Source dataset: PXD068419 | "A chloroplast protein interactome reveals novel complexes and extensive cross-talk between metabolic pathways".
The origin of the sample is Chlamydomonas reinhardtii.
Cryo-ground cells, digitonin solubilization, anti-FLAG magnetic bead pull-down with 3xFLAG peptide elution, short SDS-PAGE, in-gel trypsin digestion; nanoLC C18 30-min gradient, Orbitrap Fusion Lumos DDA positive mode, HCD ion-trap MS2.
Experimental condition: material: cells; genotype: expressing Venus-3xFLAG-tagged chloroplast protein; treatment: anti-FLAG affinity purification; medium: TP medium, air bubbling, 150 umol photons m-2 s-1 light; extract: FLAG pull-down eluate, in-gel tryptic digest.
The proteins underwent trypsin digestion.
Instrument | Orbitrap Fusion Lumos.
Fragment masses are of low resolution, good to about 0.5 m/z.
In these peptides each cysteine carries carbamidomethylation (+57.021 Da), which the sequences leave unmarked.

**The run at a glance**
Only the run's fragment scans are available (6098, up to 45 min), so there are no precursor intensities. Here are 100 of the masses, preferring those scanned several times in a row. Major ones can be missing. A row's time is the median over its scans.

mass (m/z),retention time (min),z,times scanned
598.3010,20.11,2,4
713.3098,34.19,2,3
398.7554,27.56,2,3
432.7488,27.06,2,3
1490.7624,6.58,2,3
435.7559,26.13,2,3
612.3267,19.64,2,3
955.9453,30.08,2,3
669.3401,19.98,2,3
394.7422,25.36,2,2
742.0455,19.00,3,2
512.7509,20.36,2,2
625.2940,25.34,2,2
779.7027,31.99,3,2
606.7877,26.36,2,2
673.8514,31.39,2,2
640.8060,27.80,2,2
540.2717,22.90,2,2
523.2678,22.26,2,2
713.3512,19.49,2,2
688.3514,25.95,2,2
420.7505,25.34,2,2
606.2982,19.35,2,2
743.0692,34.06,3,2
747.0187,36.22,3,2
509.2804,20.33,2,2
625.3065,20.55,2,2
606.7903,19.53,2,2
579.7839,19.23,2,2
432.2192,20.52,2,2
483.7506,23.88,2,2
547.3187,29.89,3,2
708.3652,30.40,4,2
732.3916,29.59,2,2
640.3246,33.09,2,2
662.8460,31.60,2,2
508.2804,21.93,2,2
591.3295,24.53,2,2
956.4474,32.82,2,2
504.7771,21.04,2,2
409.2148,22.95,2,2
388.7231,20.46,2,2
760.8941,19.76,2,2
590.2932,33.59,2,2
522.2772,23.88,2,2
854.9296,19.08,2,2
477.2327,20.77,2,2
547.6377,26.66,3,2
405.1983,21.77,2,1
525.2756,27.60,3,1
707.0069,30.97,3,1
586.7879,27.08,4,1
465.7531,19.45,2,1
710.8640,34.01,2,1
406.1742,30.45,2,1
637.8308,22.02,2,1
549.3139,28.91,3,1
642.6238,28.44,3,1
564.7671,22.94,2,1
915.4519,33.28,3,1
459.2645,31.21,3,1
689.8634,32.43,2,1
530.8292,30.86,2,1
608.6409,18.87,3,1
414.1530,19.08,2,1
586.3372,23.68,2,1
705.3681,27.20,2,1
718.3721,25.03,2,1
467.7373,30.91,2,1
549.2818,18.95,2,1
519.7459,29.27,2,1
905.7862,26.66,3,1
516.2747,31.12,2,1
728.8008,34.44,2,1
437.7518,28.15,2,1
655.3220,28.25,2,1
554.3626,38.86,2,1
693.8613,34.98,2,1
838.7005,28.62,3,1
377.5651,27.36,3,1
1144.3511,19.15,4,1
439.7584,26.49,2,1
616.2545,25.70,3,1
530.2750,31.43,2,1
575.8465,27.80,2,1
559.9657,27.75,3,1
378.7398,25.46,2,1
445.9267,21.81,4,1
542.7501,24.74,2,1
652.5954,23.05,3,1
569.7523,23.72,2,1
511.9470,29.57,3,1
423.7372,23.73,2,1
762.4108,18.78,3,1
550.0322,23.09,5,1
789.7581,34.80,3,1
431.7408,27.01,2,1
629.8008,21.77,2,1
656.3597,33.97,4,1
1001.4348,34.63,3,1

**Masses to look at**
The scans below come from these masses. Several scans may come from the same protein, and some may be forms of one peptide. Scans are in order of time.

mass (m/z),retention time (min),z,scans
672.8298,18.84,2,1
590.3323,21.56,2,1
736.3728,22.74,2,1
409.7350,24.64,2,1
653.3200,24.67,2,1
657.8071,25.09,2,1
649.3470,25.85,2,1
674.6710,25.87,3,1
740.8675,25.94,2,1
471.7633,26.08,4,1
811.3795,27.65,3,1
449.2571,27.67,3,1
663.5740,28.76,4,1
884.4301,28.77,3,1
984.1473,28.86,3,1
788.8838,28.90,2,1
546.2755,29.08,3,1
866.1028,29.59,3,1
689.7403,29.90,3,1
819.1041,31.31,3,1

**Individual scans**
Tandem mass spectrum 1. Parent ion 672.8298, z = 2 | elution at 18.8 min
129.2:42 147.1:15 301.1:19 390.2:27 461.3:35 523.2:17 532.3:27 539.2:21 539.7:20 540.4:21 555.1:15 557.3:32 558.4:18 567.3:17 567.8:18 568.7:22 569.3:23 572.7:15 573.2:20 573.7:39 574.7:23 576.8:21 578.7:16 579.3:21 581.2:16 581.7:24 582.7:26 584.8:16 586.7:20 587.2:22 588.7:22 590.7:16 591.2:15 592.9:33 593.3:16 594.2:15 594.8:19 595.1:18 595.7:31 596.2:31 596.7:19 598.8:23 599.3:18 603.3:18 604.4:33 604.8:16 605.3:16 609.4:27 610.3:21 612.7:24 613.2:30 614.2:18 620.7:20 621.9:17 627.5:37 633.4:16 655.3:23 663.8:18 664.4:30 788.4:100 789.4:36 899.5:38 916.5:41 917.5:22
Explained peaks:
| m/z | ion |
|---|---|
| 129.2 | y1-H2O |
| 147.1 | y1 |
| 301.1 | b4 |
| 390.2 | y4 |
| 461.3 | y5 |
| 532.3 | y6 |
| 539.2 | b6-H2O |
| 557.3 | b6 |
| 603.3 | y7 |
| 663.8 | prec-H2O++ |
| 788.4 | y10 |
| 789.4 | y10 M+1 |
| 899.5 | y11-NH3 |
| 916.5 | y11 |
| 917.5 | y11 M+1 |
Top hit: GGADKQGGAAAAGGEK
Chance of being right: 99%
Runners-up: -

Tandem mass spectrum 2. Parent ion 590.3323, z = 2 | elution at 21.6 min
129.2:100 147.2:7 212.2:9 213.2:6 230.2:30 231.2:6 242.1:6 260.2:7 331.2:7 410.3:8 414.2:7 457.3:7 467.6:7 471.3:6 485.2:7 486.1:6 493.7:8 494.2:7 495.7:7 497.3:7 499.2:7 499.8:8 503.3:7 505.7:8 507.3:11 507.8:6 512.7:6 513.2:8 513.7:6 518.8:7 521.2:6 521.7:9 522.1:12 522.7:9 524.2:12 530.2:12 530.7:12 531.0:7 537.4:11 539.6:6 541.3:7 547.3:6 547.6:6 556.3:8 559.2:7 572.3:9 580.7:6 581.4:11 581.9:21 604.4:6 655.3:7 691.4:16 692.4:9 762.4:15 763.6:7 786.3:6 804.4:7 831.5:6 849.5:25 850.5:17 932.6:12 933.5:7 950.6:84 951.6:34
Explained peaks:
| m/z | ion |
|---|---|
| 129.2 | y1-H2O |
| 147.2 | y1 |
| 212.2 | b2-H2O |
| 230.2 | b2 |
| 242.1 | y2-H2O |
| 260.2 | y2 |
| 331.2 | b3 |
| 471.3 | b5-H2O |
| 547.3 | y5 |
| 559.2 | b6-NH3 |
| 581.4 | prec-H2O++ |
| 604.4 | y6 |
| 691.4 | y7 |
| 692.4 | y7 M+1 |
| 762.4 | y8 |
| 804.4 | b9-NH3 |
| 831.5 | y9-H2O |
| 849.5 | y9 |
| 850.5 | y9 M+1 |
| 932.6 | y10-H2O |
| 950.6 | y10 |
| 951.6 | y10 M+1 |
Top hit: TKTSASGTSVLK
Chance of being right: 99%
Runners-up: -

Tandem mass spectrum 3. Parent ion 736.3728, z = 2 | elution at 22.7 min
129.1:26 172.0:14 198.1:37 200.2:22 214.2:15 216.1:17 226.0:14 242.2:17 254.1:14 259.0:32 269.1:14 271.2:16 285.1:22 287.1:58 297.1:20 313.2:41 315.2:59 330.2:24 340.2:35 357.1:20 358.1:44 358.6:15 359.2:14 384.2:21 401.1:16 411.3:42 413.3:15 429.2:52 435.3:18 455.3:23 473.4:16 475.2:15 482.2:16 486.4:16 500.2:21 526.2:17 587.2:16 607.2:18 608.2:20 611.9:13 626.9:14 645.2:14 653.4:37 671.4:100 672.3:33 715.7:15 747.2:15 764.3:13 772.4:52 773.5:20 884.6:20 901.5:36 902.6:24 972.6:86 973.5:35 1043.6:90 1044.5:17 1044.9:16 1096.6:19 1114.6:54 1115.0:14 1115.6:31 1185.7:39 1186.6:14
Explained peaks:
| m/z | ion |
|---|---|
| 129.1 | y1-H2O |
| 198.1 | b3-H2O |
| 200.2 | y2-H2O |
| 216.1 | b3 |
| 269.1 | b4-H2O |
| 287.1 | b4 |
| 297.1 | y3-H2O |
| 315.2 | y3 |
| 330.2 | a5 |
| 340.2 | b5-H2O |
| 358.1 | b5 |
| 411.3 | b6-H2O |
| 429.2 | b6 |
| 455.3 | y5-H2O |
| 473.4 | y5 |
| 482.2 | b7-H2O |
| 500.2 | b7 |
| 653.4 | y7-H2O |
| 671.4 | y7 |
| 672.3 | y7 M+1 |
| 772.4 | y8 |
| 773.5 | y8 M+1 |
| 901.5 | y9 |
| 902.6 | y9 M+1 |
| 972.6 | y10 |
| 973.5 | y10 M+1 |
| 1043.6 | y11 |
| 1044.5 | y11 M+1 |
| 1096.6 | y12-H2O |
| 1114.6 | y12 |
| 1185.7 | y13 |
| 1186.6 | y13 M+1 |
Top hit: ASGAAAAAETPTGTPAK
Chance of being right: 99%
Runners-up: -

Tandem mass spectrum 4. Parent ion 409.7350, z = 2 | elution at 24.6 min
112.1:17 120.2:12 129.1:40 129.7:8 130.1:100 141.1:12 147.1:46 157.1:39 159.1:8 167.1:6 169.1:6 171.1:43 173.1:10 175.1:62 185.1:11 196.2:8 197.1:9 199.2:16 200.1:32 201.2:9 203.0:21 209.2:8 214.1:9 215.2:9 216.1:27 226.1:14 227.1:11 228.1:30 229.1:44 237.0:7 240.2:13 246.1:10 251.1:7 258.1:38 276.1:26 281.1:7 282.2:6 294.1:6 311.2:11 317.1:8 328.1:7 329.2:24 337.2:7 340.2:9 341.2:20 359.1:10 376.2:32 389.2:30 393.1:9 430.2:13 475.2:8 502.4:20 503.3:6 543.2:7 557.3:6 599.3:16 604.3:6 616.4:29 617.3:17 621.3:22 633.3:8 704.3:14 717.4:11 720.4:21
Explained peaks:
| m/z | ion |
|---|---|
| 129.1 | y1-H2O |
| 130.1 | y1-NH3 |
| 147.1 | y1 |
| 175.1 | a2 |
| 185.1 | b2-H2O |
| 203.0 | b2 |
| 258.1 | y2-H2O |
| 276.1 | y2 |
| 317.1 | b3 |
| 389.2 | y3 |
| 430.2 | b4 |
| 502.4 | y4 |
| 503.3 | y4 M+1 |
| 543.2 | b5 |
| 599.3 | y5-NH3 |
| 616.4 | y5 |
| 717.4 | y6 |
Top hit: TTNLLEK
Chance of being right: 99%
Runners-up: -

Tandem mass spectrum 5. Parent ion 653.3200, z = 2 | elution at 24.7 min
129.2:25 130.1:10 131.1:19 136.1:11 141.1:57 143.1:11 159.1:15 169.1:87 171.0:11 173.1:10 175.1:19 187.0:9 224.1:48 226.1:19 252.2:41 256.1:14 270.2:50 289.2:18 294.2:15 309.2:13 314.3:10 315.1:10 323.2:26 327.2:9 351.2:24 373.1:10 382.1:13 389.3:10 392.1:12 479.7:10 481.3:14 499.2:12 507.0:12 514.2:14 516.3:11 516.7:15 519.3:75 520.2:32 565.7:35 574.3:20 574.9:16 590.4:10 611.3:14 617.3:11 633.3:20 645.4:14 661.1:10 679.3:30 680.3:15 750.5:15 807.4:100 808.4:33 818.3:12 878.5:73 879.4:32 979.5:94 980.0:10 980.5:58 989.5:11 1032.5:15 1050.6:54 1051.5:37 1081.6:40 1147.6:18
Explained peaks:
| m/z | ion |
|---|---|
| 129.2 | y1-H2O |
| 131.1 | a2 |
| 141.1 | b2-H2O |
| 159.1 | b2 |
| 256.1 | b3 |
| 294.2 | y2 |
| 309.2 | b4-H2O |
| 327.2 | b4 |
| 351.2 | y3 |
| 481.3 | b6-H2O |
| 499.2 | b6 |
| 519.3 | y5 |
| 520.2 | y5 M+1 |
| 574.3 | y12++ |
| 679.3 | y6 |
| 680.3 | y6 M+1 |
| 750.5 | y7 |
| 807.4 | y8 |
| 808.4 | y8 M+1 |
| 878.5 | y9 |
| 879.4 | y9 M+1 |
| 979.5 | y10 |
| 1032.5 | y11-H2O |
| 1050.6 | y11 |
| 1051.5 | y11 M+1 |
| 1147.6 | y12 |
Top hit: SAPATAGACPAGFK
Chance of being right: 90%
Runners-up: -

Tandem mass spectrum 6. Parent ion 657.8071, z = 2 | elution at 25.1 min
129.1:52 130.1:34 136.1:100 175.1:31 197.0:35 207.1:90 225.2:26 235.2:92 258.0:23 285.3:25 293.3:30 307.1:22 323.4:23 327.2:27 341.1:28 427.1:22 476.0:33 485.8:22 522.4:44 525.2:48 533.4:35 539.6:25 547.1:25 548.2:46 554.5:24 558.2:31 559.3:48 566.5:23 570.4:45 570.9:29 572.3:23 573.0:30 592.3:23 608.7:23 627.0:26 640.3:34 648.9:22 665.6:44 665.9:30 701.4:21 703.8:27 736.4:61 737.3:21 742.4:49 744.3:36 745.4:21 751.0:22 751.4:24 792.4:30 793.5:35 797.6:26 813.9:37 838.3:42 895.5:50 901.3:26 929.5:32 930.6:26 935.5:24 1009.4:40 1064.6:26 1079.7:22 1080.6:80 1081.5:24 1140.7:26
Explained peaks:
| m/z | ion |
|---|---|
| 136.1 | Imm-Y |
| 175.1 | y1 |
| 207.1 | a2 |
| 235.2 | b2 |
| 522.4 | y4 |
| 648.9 | prec-H2O++ |
| 751.4 | y6 |
| 793.5 | b8 |
| 838.3 | y7 |
| 895.5 | y8 |
| 1009.4 | y9 |
| 1080.6 | y10 |
| 1081.5 | y10 M+1 |
| 1140.7 | b11 |
Top hit: AYANGSNDYLAR
Chance of being right: 99%
Runners-up: -

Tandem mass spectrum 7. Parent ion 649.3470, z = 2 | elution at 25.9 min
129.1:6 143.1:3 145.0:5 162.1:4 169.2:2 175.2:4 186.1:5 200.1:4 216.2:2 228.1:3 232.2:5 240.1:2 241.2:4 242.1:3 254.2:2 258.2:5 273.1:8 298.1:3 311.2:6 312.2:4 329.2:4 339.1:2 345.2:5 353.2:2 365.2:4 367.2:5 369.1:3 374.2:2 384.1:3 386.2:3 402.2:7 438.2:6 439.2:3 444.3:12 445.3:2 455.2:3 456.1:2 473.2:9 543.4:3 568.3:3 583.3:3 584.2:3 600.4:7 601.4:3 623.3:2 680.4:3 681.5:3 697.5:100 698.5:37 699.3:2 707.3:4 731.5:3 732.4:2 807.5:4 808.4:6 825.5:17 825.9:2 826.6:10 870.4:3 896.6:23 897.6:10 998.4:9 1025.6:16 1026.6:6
Explained peaks:
| m/z | ion |
|---|---|
| 145.0 | b2 |
| 175.2 | y1 |
| 232.2 | y2 |
| 273.1 | b3 |
| 345.2 | y3 |
| 374.2 | a4 |
| 384.1 | b4-H2O |
| 402.2 | b4 |
| 444.3 | y4 |
| 455.2 | b5-H2O |
| 473.2 | b5 |
| 543.4 | y5 |
| 600.4 | y6 |
| 697.5 | y7 |
| 698.5 | y7 M+1 |
| 807.5 | y8-H2O |
| 825.5 | y8 |
| 896.6 | y9 |
| 897.6 | y9 M+1 |
| 1025.6 | y10 |
| 1026.6 | y10 M+1 |
Top hit: SGQEAQPGVVLGR
Chance of being right: 99%
Runners-up: -

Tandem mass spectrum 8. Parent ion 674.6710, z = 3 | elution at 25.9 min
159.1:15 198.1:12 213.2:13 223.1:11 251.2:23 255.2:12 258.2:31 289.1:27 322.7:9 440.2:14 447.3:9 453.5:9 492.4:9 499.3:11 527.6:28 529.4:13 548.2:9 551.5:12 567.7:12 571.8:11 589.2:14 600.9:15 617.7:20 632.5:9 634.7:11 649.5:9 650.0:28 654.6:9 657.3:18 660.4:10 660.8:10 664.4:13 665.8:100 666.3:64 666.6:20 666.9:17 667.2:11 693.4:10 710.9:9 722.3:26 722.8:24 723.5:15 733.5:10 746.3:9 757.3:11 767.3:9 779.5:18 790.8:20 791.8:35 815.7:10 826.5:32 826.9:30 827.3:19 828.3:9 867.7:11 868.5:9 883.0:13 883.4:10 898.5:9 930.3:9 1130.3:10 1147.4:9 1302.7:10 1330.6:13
Explained peaks:
| m/z | ion |
|---|---|
| 159.1 | b2 |
| 258.2 | b3 |
| 289.1 | y3 |
| 589.2 | y17+++ |
| 617.7 | y12++ |
| 664.4 | a7 |
| 665.8 | y13++ |
| 722.3 | y14++ |
| 746.3 | y7 |
| 790.8 | y15++ |
| 826.5 | y16++ |
| 867.7 | b17++ |
| 883.0 | y17++ |
| 1147.4 | b12 |
| 1330.6 | y13 |
Top hit: SAVIAHLPSAAEEADRDGGR
Chance of being right: 99%
Runners-up: -

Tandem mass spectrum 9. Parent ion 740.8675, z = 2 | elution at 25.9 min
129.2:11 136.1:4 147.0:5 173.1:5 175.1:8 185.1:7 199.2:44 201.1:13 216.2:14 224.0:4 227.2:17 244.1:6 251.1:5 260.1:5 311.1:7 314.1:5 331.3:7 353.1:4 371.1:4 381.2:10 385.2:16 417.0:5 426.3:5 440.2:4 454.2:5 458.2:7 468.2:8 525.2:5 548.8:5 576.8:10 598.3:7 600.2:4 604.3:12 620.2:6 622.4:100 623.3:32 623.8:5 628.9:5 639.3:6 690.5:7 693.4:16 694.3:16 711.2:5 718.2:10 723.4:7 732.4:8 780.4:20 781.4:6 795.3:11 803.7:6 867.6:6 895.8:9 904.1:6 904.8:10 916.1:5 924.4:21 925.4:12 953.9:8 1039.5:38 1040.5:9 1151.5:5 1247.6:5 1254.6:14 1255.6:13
Explained peaks:
| m/z | ion |
|---|---|
| 129.2 | y1-H2O |
| 147.0 | y1 |
| 199.2 | a2 |
| 227.2 | b2 |
| 314.1 | b3 |
| 381.2 | y3 |
| 468.2 | y4 |
| 525.2 | y5 |
| 604.3 | y6-H2O |
| 622.4 | y6 |
| 623.3 | y6 M+1 |
| 693.4 | y7 |
| 780.4 | y8 |
| 781.4 | y8 M+1 |
| 924.4 | y10 |
| 925.4 | y10 M+1 |
| 1039.5 | y11 |
| 1040.5 | y11 M+1 |
| 1254.6 | y13 |
| 1255.6 | y13 M+1 |
Top hit: LLSQDGSSAPGSSFK
Chance of being right: 99%
Runners-up: -

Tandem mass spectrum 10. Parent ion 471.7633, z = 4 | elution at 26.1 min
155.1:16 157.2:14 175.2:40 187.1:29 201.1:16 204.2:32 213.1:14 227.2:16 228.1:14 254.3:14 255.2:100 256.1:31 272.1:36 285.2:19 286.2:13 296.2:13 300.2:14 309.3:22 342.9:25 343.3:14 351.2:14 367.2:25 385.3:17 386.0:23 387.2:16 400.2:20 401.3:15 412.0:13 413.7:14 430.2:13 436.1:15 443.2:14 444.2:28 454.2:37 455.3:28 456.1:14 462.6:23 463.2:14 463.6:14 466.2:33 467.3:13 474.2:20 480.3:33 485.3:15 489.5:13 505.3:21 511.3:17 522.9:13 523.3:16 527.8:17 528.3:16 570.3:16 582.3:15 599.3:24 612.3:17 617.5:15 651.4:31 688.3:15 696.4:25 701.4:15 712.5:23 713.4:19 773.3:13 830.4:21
Explained peaks:
| m/z | ion |
|---|---|
| 187.1 | y2-NH3 |
| 204.2 | y2 |
| 367.2 | y3 |
| 400.2 | b4 |
| 480.3 | y4 |
| 511.3 | b5-NH3 |
| 522.9 | y10++ |
| 527.8 | b10++ |
| 528.3 | b5 |
| 582.3 | b6-NH3 |
| 599.3 | b6 or y5-H2O |
| 688.3 | y6 |
| 712.5 | b7 |
| 830.4 | y8 |
Top hit: KGDVQALKVDAAAHLYGK
Chance of being right: 99%
Runners-up: -

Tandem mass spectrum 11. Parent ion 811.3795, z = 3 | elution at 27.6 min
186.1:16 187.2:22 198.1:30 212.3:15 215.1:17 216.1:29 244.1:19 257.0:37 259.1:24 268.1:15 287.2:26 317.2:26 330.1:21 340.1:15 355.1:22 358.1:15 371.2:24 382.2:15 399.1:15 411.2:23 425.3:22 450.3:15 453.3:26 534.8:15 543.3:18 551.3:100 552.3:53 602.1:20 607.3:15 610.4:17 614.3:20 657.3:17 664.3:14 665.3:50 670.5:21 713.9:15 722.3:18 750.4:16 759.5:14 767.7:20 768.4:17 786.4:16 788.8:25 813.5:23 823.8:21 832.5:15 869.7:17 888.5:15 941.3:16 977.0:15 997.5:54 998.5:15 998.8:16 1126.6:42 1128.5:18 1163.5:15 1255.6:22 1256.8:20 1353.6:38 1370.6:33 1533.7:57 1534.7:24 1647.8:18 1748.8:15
Explained peaks:
| m/z | ion |
|---|---|
| 198.1 | b3-H2O |
| 216.1 | b3 |
| 259.1 | a4 |
| 287.2 | b4 |
| 317.2 | y3 |
| 358.1 | b5 |
| 450.3 | b11++ |
| 543.3 | b7 |
| 551.3 | y5 |
| 607.3 | y16+++ |
| 614.3 | b8 |
| 657.3 | a9 |
| 665.3 | y6 |
| 767.7 | y13++ |
| 768.4 | b10-H2O |
| 786.4 | b10 |
| 823.8 | y14++ |
| 941.3 | b19++ |
| 997.5 | y9 |
| 998.5 | y9 M+1 |
| 1126.6 | y10 |
| 1128.5 | y22-H2O++ |
| 1255.6 | y11 |
| 1256.8 | y11 M+1 |
| 1353.6 | y12-NH3 |
| 1370.6 | y12 |
| 1533.7 | y13 |
| 1534.7 | y13 M+1 |
Top hit: ASGAAGQAATLYDEEGQFNPHAAR
Chance of being right: 99%
Runners-up: -

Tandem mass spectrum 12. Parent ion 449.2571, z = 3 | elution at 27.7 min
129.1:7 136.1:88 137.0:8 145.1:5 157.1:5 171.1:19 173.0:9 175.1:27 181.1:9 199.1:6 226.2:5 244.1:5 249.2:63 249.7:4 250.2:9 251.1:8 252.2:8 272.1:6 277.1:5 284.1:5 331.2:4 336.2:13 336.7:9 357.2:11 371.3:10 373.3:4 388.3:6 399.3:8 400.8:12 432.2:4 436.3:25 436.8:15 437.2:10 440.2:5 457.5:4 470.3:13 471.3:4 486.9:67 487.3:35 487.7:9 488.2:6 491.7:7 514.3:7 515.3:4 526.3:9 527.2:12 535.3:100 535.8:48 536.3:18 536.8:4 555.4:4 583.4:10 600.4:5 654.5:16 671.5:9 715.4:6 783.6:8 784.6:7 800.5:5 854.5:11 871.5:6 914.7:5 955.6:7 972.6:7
Explained peaks:
| m/z | ion |
|---|---|
| 136.1 | Imm-Y |
| 175.1 | y1 |
| 249.2 | a2 |
| 277.1 | b2 |
| 331.2 | y2 |
| 336.2 | y6++ |
| 371.3 | y3-NH3 |
| 388.3 | y3 |
| 400.8 | y7++ |
| 436.3 | y8++ |
| 470.3 | y4-NH3 |
| 471.3 | y4-NH3 M+1 |
| 486.9 | y9++ |
| 487.3 | y4 |
| 526.3 | y10-H2O++ |
| 535.3 | y10++ |
| 600.4 | y5 |
| 654.5 | y6-NH3 |
| 671.5 | y6 |
| 800.5 | y7 |
| 854.5 | y8-NH3 |
| 871.5 | y8 |
| 972.6 | y9 |
Top hit: YIPTAEALVGRR
Chance of being right: 99%
Runners-up: -

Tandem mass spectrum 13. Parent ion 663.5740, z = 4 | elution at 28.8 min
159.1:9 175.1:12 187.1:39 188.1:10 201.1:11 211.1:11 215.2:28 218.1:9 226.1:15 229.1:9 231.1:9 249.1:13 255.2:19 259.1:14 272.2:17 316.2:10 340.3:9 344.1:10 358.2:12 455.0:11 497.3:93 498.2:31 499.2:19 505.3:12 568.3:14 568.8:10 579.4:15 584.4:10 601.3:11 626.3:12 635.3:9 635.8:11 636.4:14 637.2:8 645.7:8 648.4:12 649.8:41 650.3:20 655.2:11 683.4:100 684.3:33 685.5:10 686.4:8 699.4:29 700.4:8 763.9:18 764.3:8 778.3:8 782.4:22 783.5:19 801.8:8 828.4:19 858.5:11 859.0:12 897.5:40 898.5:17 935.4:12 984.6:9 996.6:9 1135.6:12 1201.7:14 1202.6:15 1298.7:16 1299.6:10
Explained peaks:
| m/z | ion |
|---|---|
| 159.1 | Imm-W |
| 175.1 | y1 |
| 255.2 | y2-NH3 |
| 272.2 | y2 |
| 358.2 | a3 |
| 497.3 | y4 |
| 498.2 | y4 M+1 |
| 505.3 | b4-H2O |
| 568.3 | b10++ |
| 626.3 | y5 |
| 649.8 | b11++ |
| 683.4 | y6 |
| 684.3 | y6 M+1 |
| 699.4 | b12++ |
| 763.9 | b13++ |
| 782.4 | y7 |
| 828.4 | b14++ |
| 859.0 | y15++ |
| 897.5 | y8 |
| 898.5 | y8 M+1 |
| 935.4 | b8 or b16++ |
| 996.6 | y9 |
| 1135.6 | b10 |
| 1298.7 | b11 |
| 1299.6 | b11 M+1 |
Top hit: AWKHPDAESLYVEEVDVGEPQPR
Chance of being right: 99%
Runners-up: -

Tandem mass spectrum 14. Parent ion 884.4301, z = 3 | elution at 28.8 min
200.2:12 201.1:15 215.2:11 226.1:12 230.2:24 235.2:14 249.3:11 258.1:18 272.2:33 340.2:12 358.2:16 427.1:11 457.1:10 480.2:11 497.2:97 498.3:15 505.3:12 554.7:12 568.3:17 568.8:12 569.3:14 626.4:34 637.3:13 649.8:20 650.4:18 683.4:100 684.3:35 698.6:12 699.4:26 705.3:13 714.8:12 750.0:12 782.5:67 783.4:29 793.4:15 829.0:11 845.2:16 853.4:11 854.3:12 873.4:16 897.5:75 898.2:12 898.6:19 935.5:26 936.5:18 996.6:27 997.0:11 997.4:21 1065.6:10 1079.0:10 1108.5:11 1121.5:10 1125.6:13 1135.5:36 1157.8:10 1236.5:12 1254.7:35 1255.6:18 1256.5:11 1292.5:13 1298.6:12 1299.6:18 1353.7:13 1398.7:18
Same neutral mass as scan 13, in a different charge state and at about the same time. The peaks in common include that scan's b12++, y2, y4, y5, y6, y7, y8 and y9.
Explained peaks:
| m/z | ion |
|---|---|
| 230.2 | a2 |
| 249.3 | y4++ |
| 258.1 | b2 |
| 272.2 | y2 |
| 358.2 | a3 |
| 497.2 | y4 |
| 498.3 | y4 M+1 |
| 505.3 | b4-H2O |
| 568.3 | b10++ |
| 626.4 | y5 |
| 649.8 | b11++ |
| 683.4 | y6 |
| 684.3 | y6 M+1 |
| 699.4 | b12++ |
| 782.5 | y7 |
| 783.4 | y7 M+1 |
| 897.5 | y8 |
| 935.5 | b8 or b16++ |
| 996.6 | y9 |
| 1125.6 | y10 |
| 1135.5 | b10 |
| 1254.7 | y11 |
| 1255.6 | y11 M+1 |
| 1298.6 | b11 |
| 1353.7 | y12 |
Top hit: AWKHPDAESLYVEEVDVGEPQPR
Chance of being right: 99%
Runners-up: -

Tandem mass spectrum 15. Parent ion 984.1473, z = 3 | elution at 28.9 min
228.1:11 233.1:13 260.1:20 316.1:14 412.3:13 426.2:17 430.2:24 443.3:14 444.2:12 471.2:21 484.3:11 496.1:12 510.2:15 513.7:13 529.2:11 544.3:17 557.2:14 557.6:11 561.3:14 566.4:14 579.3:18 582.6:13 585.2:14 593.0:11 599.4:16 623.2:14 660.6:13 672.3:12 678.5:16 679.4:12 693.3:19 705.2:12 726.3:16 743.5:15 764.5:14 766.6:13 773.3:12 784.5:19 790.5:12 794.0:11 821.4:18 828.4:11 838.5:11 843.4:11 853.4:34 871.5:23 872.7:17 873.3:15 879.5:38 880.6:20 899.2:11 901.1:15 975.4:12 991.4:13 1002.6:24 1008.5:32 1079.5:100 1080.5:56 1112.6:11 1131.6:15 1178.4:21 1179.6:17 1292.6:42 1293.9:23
Explained peaks:
| m/z | ion |
|---|---|
| 260.1 | y2 |
| 443.3 | a5 |
| 471.2 | b5 |
| 561.3 | y5-H2O |
| 579.3 | y5 |
| 599.4 | b6 |
| 693.3 | y6 |
| 764.5 | b15-H2O++ |
| 773.3 | b15++ |
| 784.5 | b8 |
| 853.4 | b9-H2O |
| 871.5 | b9 |
| 879.5 | y8 |
| 880.6 | y8 M+1 |
| 991.4 | y9-NH3 |
| 1002.6 | b10 |
| 1008.5 | y9 |
| 1079.5 | y10 |
| 1080.5 | y10 M+1 |
| 1112.6 | b11-H2O |
| 1292.6 | y12 |
Top hit: AGTQLKNASMQVSDNLNVAEGENSTMLK
Chance of being right: 99%
Runners-up: -

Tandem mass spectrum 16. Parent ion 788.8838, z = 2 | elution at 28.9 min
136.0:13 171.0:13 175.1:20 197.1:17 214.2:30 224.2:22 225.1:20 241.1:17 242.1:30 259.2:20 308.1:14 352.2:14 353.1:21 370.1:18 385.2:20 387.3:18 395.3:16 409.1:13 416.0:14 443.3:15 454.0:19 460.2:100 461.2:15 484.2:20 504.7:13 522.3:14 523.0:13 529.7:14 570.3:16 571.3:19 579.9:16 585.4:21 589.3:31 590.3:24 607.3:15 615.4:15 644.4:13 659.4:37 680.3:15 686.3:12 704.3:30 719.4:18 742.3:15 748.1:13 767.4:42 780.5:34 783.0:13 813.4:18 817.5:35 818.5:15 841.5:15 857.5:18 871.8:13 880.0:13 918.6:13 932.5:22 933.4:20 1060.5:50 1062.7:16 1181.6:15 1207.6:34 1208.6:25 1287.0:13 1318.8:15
Explained peaks:
| m/z | ion |
|---|---|
| 175.1 | y1 |
| 214.2 | a2 |
| 224.2 | b2-H2O |
| 242.1 | b2 |
| 259.2 | y2-NH3 |
| 352.2 | b3-H2O |
| 353.1 | b3-NH3 |
| 370.1 | b3 |
| 460.2 | y4 |
| 461.2 | y4 M+1 |
| 571.3 | y5-H2O |
| 589.3 | y5 |
| 659.4 | y11-H2O++ |
| 686.3 | y6-H2O |
| 704.3 | y6 |
| 742.3 | b6-H2O |
| 817.5 | y7 |
| 818.5 | y7 M+1 |
| 932.5 | y8 |
| 1060.5 | y9 |
| 1207.6 | y10 |
| 1208.6 | y10 M+1 |
Top hit: QLQFQDLDEPSTR
Chance of being right: 99%
Runners-up: -

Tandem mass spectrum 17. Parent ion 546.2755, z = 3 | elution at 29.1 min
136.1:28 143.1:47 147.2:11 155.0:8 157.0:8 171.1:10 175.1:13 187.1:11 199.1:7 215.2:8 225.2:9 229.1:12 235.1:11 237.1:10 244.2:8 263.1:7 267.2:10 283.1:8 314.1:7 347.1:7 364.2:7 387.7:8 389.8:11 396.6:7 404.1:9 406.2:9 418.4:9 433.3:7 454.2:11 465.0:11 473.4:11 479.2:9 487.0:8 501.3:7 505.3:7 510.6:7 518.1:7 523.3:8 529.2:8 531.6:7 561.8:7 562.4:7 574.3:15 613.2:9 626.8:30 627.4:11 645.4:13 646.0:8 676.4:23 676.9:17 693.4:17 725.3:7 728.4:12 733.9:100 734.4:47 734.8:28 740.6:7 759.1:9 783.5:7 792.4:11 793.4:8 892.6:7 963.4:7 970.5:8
Explained peaks:
| m/z | ion |
|---|---|
| 136.1 | Imm-Y |
| 143.1 | a2 |
| 157.0 | y1-H2O |
| 171.1 | b2 |
| 175.1 | y1 |
| 229.1 | y2-NH3 |
| 406.2 | y3 |
| 505.3 | y4 |
| 562.4 | y9++ |
| 626.8 | y10++ |
| 676.4 | y11++ |
| 733.9 | y12++ |
Top hit: AVDVERLDAYVCAR
Chance of being right: 99%
Runners-up: -

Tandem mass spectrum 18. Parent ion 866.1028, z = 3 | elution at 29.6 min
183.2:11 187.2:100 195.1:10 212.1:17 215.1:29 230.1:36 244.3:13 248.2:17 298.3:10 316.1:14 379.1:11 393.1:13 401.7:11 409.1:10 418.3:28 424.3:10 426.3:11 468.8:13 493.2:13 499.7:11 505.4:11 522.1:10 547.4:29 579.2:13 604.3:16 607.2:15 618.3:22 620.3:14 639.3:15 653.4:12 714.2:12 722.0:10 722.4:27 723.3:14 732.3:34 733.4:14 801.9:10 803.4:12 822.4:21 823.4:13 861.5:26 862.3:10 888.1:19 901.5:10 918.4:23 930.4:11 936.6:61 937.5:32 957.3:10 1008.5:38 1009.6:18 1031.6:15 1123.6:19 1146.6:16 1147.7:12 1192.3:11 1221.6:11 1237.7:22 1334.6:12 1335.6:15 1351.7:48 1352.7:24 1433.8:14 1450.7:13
Explained peaks:
| m/z | ion |
|---|---|
| 187.2 | a2 |
| 215.1 | b2 |
| 248.2 | y2 |
| 298.3 | b3-H2O |
| 316.1 | b3 |
| 418.3 | y4 |
| 426.3 | b4-H2O |
| 468.8 | b8++ |
| 547.4 | y5 |
| 618.3 | y6 |
| 732.3 | y7 |
| 733.4 | y7 M+1 |
| 822.4 | b7 |
| 823.4 | b7 M+1 |
| 861.5 | y8 |
| 862.3 | y8 M+1 |
| 888.1 | y16++ |
| 918.4 | b8-H2O |
| 936.6 | b8 |
| 937.5 | b8 M+1 |
| 1008.5 | y9 |
| 1009.6 | y9 M+1 |
| 1123.6 | y10 |
| 1146.6 | b10 |
| 1147.7 | b10 M+1 |
| 1237.7 | y11 |
| 1334.6 | y12-NH3 |
| 1351.7 | y12 |
| 1352.7 | y12 M+1 |
| 1450.7 | y13 |
Top hit: TLTQYSKNPLVNNDFENAEGLTK
Chance of being right: 99%
Runners-up: -

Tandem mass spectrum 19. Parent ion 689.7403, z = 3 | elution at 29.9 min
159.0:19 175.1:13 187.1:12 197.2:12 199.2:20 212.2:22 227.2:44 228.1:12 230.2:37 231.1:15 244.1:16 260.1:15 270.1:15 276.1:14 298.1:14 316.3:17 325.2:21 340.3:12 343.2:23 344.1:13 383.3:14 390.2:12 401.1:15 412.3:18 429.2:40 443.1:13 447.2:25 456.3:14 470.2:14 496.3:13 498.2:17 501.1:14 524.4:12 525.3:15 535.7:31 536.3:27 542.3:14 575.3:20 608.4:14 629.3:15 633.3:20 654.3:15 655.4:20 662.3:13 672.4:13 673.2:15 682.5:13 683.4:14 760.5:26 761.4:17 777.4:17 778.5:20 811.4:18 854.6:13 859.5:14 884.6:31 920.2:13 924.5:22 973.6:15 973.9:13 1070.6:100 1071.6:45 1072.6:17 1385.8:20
Explained peaks:
| m/z | ion |
|---|---|
| 212.2 | b2-H2O |
| 230.2 | b2 |
| 260.1 | y2 |
| 325.2 | b3-H2O or y9+++ |
| 343.2 | b3 |
| 429.2 | y4-NH3 |
| 456.3 | b4 |
| 535.7 | y10++ |
| 575.3 | y5 |
| 682.5 | b6 |
| 760.5 | y7 |
| 811.4 | b15++ |
| 859.5 | y8 |
| 884.6 | b8 |
| 973.6 | y9 |
| 1070.6 | y10 |
| 1071.6 | y10 M+1 |
| 1385.8 | y13 |
Top hit: TKIILISDIPNVGKEGEIK
Chance of being right: 99%
Runners-up: -

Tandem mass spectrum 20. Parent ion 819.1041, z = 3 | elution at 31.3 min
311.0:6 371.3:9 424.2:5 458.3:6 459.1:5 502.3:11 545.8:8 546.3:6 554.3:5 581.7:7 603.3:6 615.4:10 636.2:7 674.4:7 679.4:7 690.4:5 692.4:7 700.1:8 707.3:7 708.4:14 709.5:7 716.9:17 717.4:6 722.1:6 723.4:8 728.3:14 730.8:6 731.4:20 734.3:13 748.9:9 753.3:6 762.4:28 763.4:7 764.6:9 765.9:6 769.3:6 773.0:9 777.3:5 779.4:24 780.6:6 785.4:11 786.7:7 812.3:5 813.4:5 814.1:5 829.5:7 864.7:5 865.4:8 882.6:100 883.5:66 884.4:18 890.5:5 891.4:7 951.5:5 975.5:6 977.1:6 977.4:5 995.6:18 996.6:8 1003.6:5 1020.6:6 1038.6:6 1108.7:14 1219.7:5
Explained peaks:
| m/z | ion |
|---|---|
| 371.3 | y3 |
| 458.3 | y4 |
| 502.3 | b4 |
| 554.3 | y5-H2O |
| 615.4 | b5 |
| 728.3 | y7 or b20+++ |
| 731.4 | b12++ |
| 762.4 | b6 |
| 763.4 | b6 M+1 |
| 785.4 | y8 |
| 865.4 | y9-NH3 |
| 882.6 | y9 |
| 883.5 | y9 M+1 |
| 890.5 | b7 |
| 995.6 | y10 |
| 996.6 | y10 M+1 |
| 1108.7 | y11 |
| 1219.7 | y12-H2O |
Top hit: RSEEIFKEAQELLPGGVNSPVR
Chance of being right: 99%
Runners-up: -

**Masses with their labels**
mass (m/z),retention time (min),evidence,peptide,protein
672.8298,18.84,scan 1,GGADKQGGAAAAGGEK,methionine--tRNA ligase (A0A2K3E124)
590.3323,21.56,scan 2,TKTSASGTSVLK,rps3
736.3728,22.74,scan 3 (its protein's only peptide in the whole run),ASGAAAAAETPTGTPAK,DDT domain-containing protein (A0A2K3DCW4) (rests on one peptide)
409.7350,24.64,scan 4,TTNLLEK,rps3
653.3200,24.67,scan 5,SAPATAGACPAGFK,Alkaline phosphatase (A0A2K3DTA4)
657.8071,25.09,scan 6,AYANGSNDYLAR,alcohol dehydrogenase (A8JI07)
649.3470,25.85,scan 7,SGQEAQPGVVLGR,Alkaline phosphatase (A0A2K3DTA4)
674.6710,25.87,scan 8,SAVIAHLPSAAEEADRDGGR,CP-type G domain-containing protein (A0A2K3D4Y7)
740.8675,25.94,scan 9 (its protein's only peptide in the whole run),LLSQDGSSAPGSSFK,Peptidase M11 gametolysin domain-containing protein (A0A2K3CQ46) (rests on one peptide)
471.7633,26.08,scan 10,KGDVQALKVDAAAHLYGK,methionine--tRNA ligase (A0A2K3E124)
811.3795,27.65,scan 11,ASGAAGQAATLYDEEGQFNPHAAR,CP-type G domain-containing protein (A0A2K3D4Y7)
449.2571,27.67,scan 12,YIPTAEALVGRR,methionine--tRNA ligase (A0A2K3E124)
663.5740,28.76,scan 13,AWKHPDAESLYVEEVDVGEPQPR,methionine--tRNA ligase (A0A2K3E124)
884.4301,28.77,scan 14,AWKHPDAESLYVEEVDVGEPQPR,methionine--tRNA ligase (A0A2K3E124)
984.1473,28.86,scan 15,AGTQLKNASMQVSDNLNVAEGENSTMLK,rps3
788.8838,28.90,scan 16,QLQFQDLDEPSTR,PHD-type domain-containing protein (A0A2K3E5Y3)
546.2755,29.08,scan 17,AVDVERLDAYVCAR,Alkaline phosphatase (A0A2K3DTA4)
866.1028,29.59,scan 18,TLTQYSKNPLVNNDFENAEGLTK,rps3
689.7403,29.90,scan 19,TKIILISDIPNVGKEGEIK,Large ribosomal subunit protein bL9c (A0A2K3D5T7)
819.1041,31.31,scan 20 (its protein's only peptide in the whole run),RSEEIFKEAQELLPGGVNSPVR,GSA (rests on one peptide)

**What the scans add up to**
- Scans 1, 10, 12, 13 and 14: 4 peptides of methionine--tRNA ligase (CHLRE_02g087950v5, A0A2K3E124). These scans cover residues 8-25, 789-804, 827-849 and 858-869 of its 976 residues.
- Scans 2, 4, 15 and 18: 4 peptides of Small ribosomal subunit protein uS3c (rps3, Q08365). These scans cover residues 129-168, 548-570 and 605-611 of its 712 residues.
- Scans 5, 7 and 17: 3 peptides of Alkaline phosphatase (CHLRE_04g216700v5, A0A2K3DTA4). These scans cover residues 643-655, 947-960 and 1264-1277 of its 1491 residues.
- Scans 8 and 11: 2 peptides of CP-type G domain-containing protein (CHLRE_12g533050v5, A0A2K3D4Y7). These scans cover residues 481-500 and 556-579 of its 676 residues.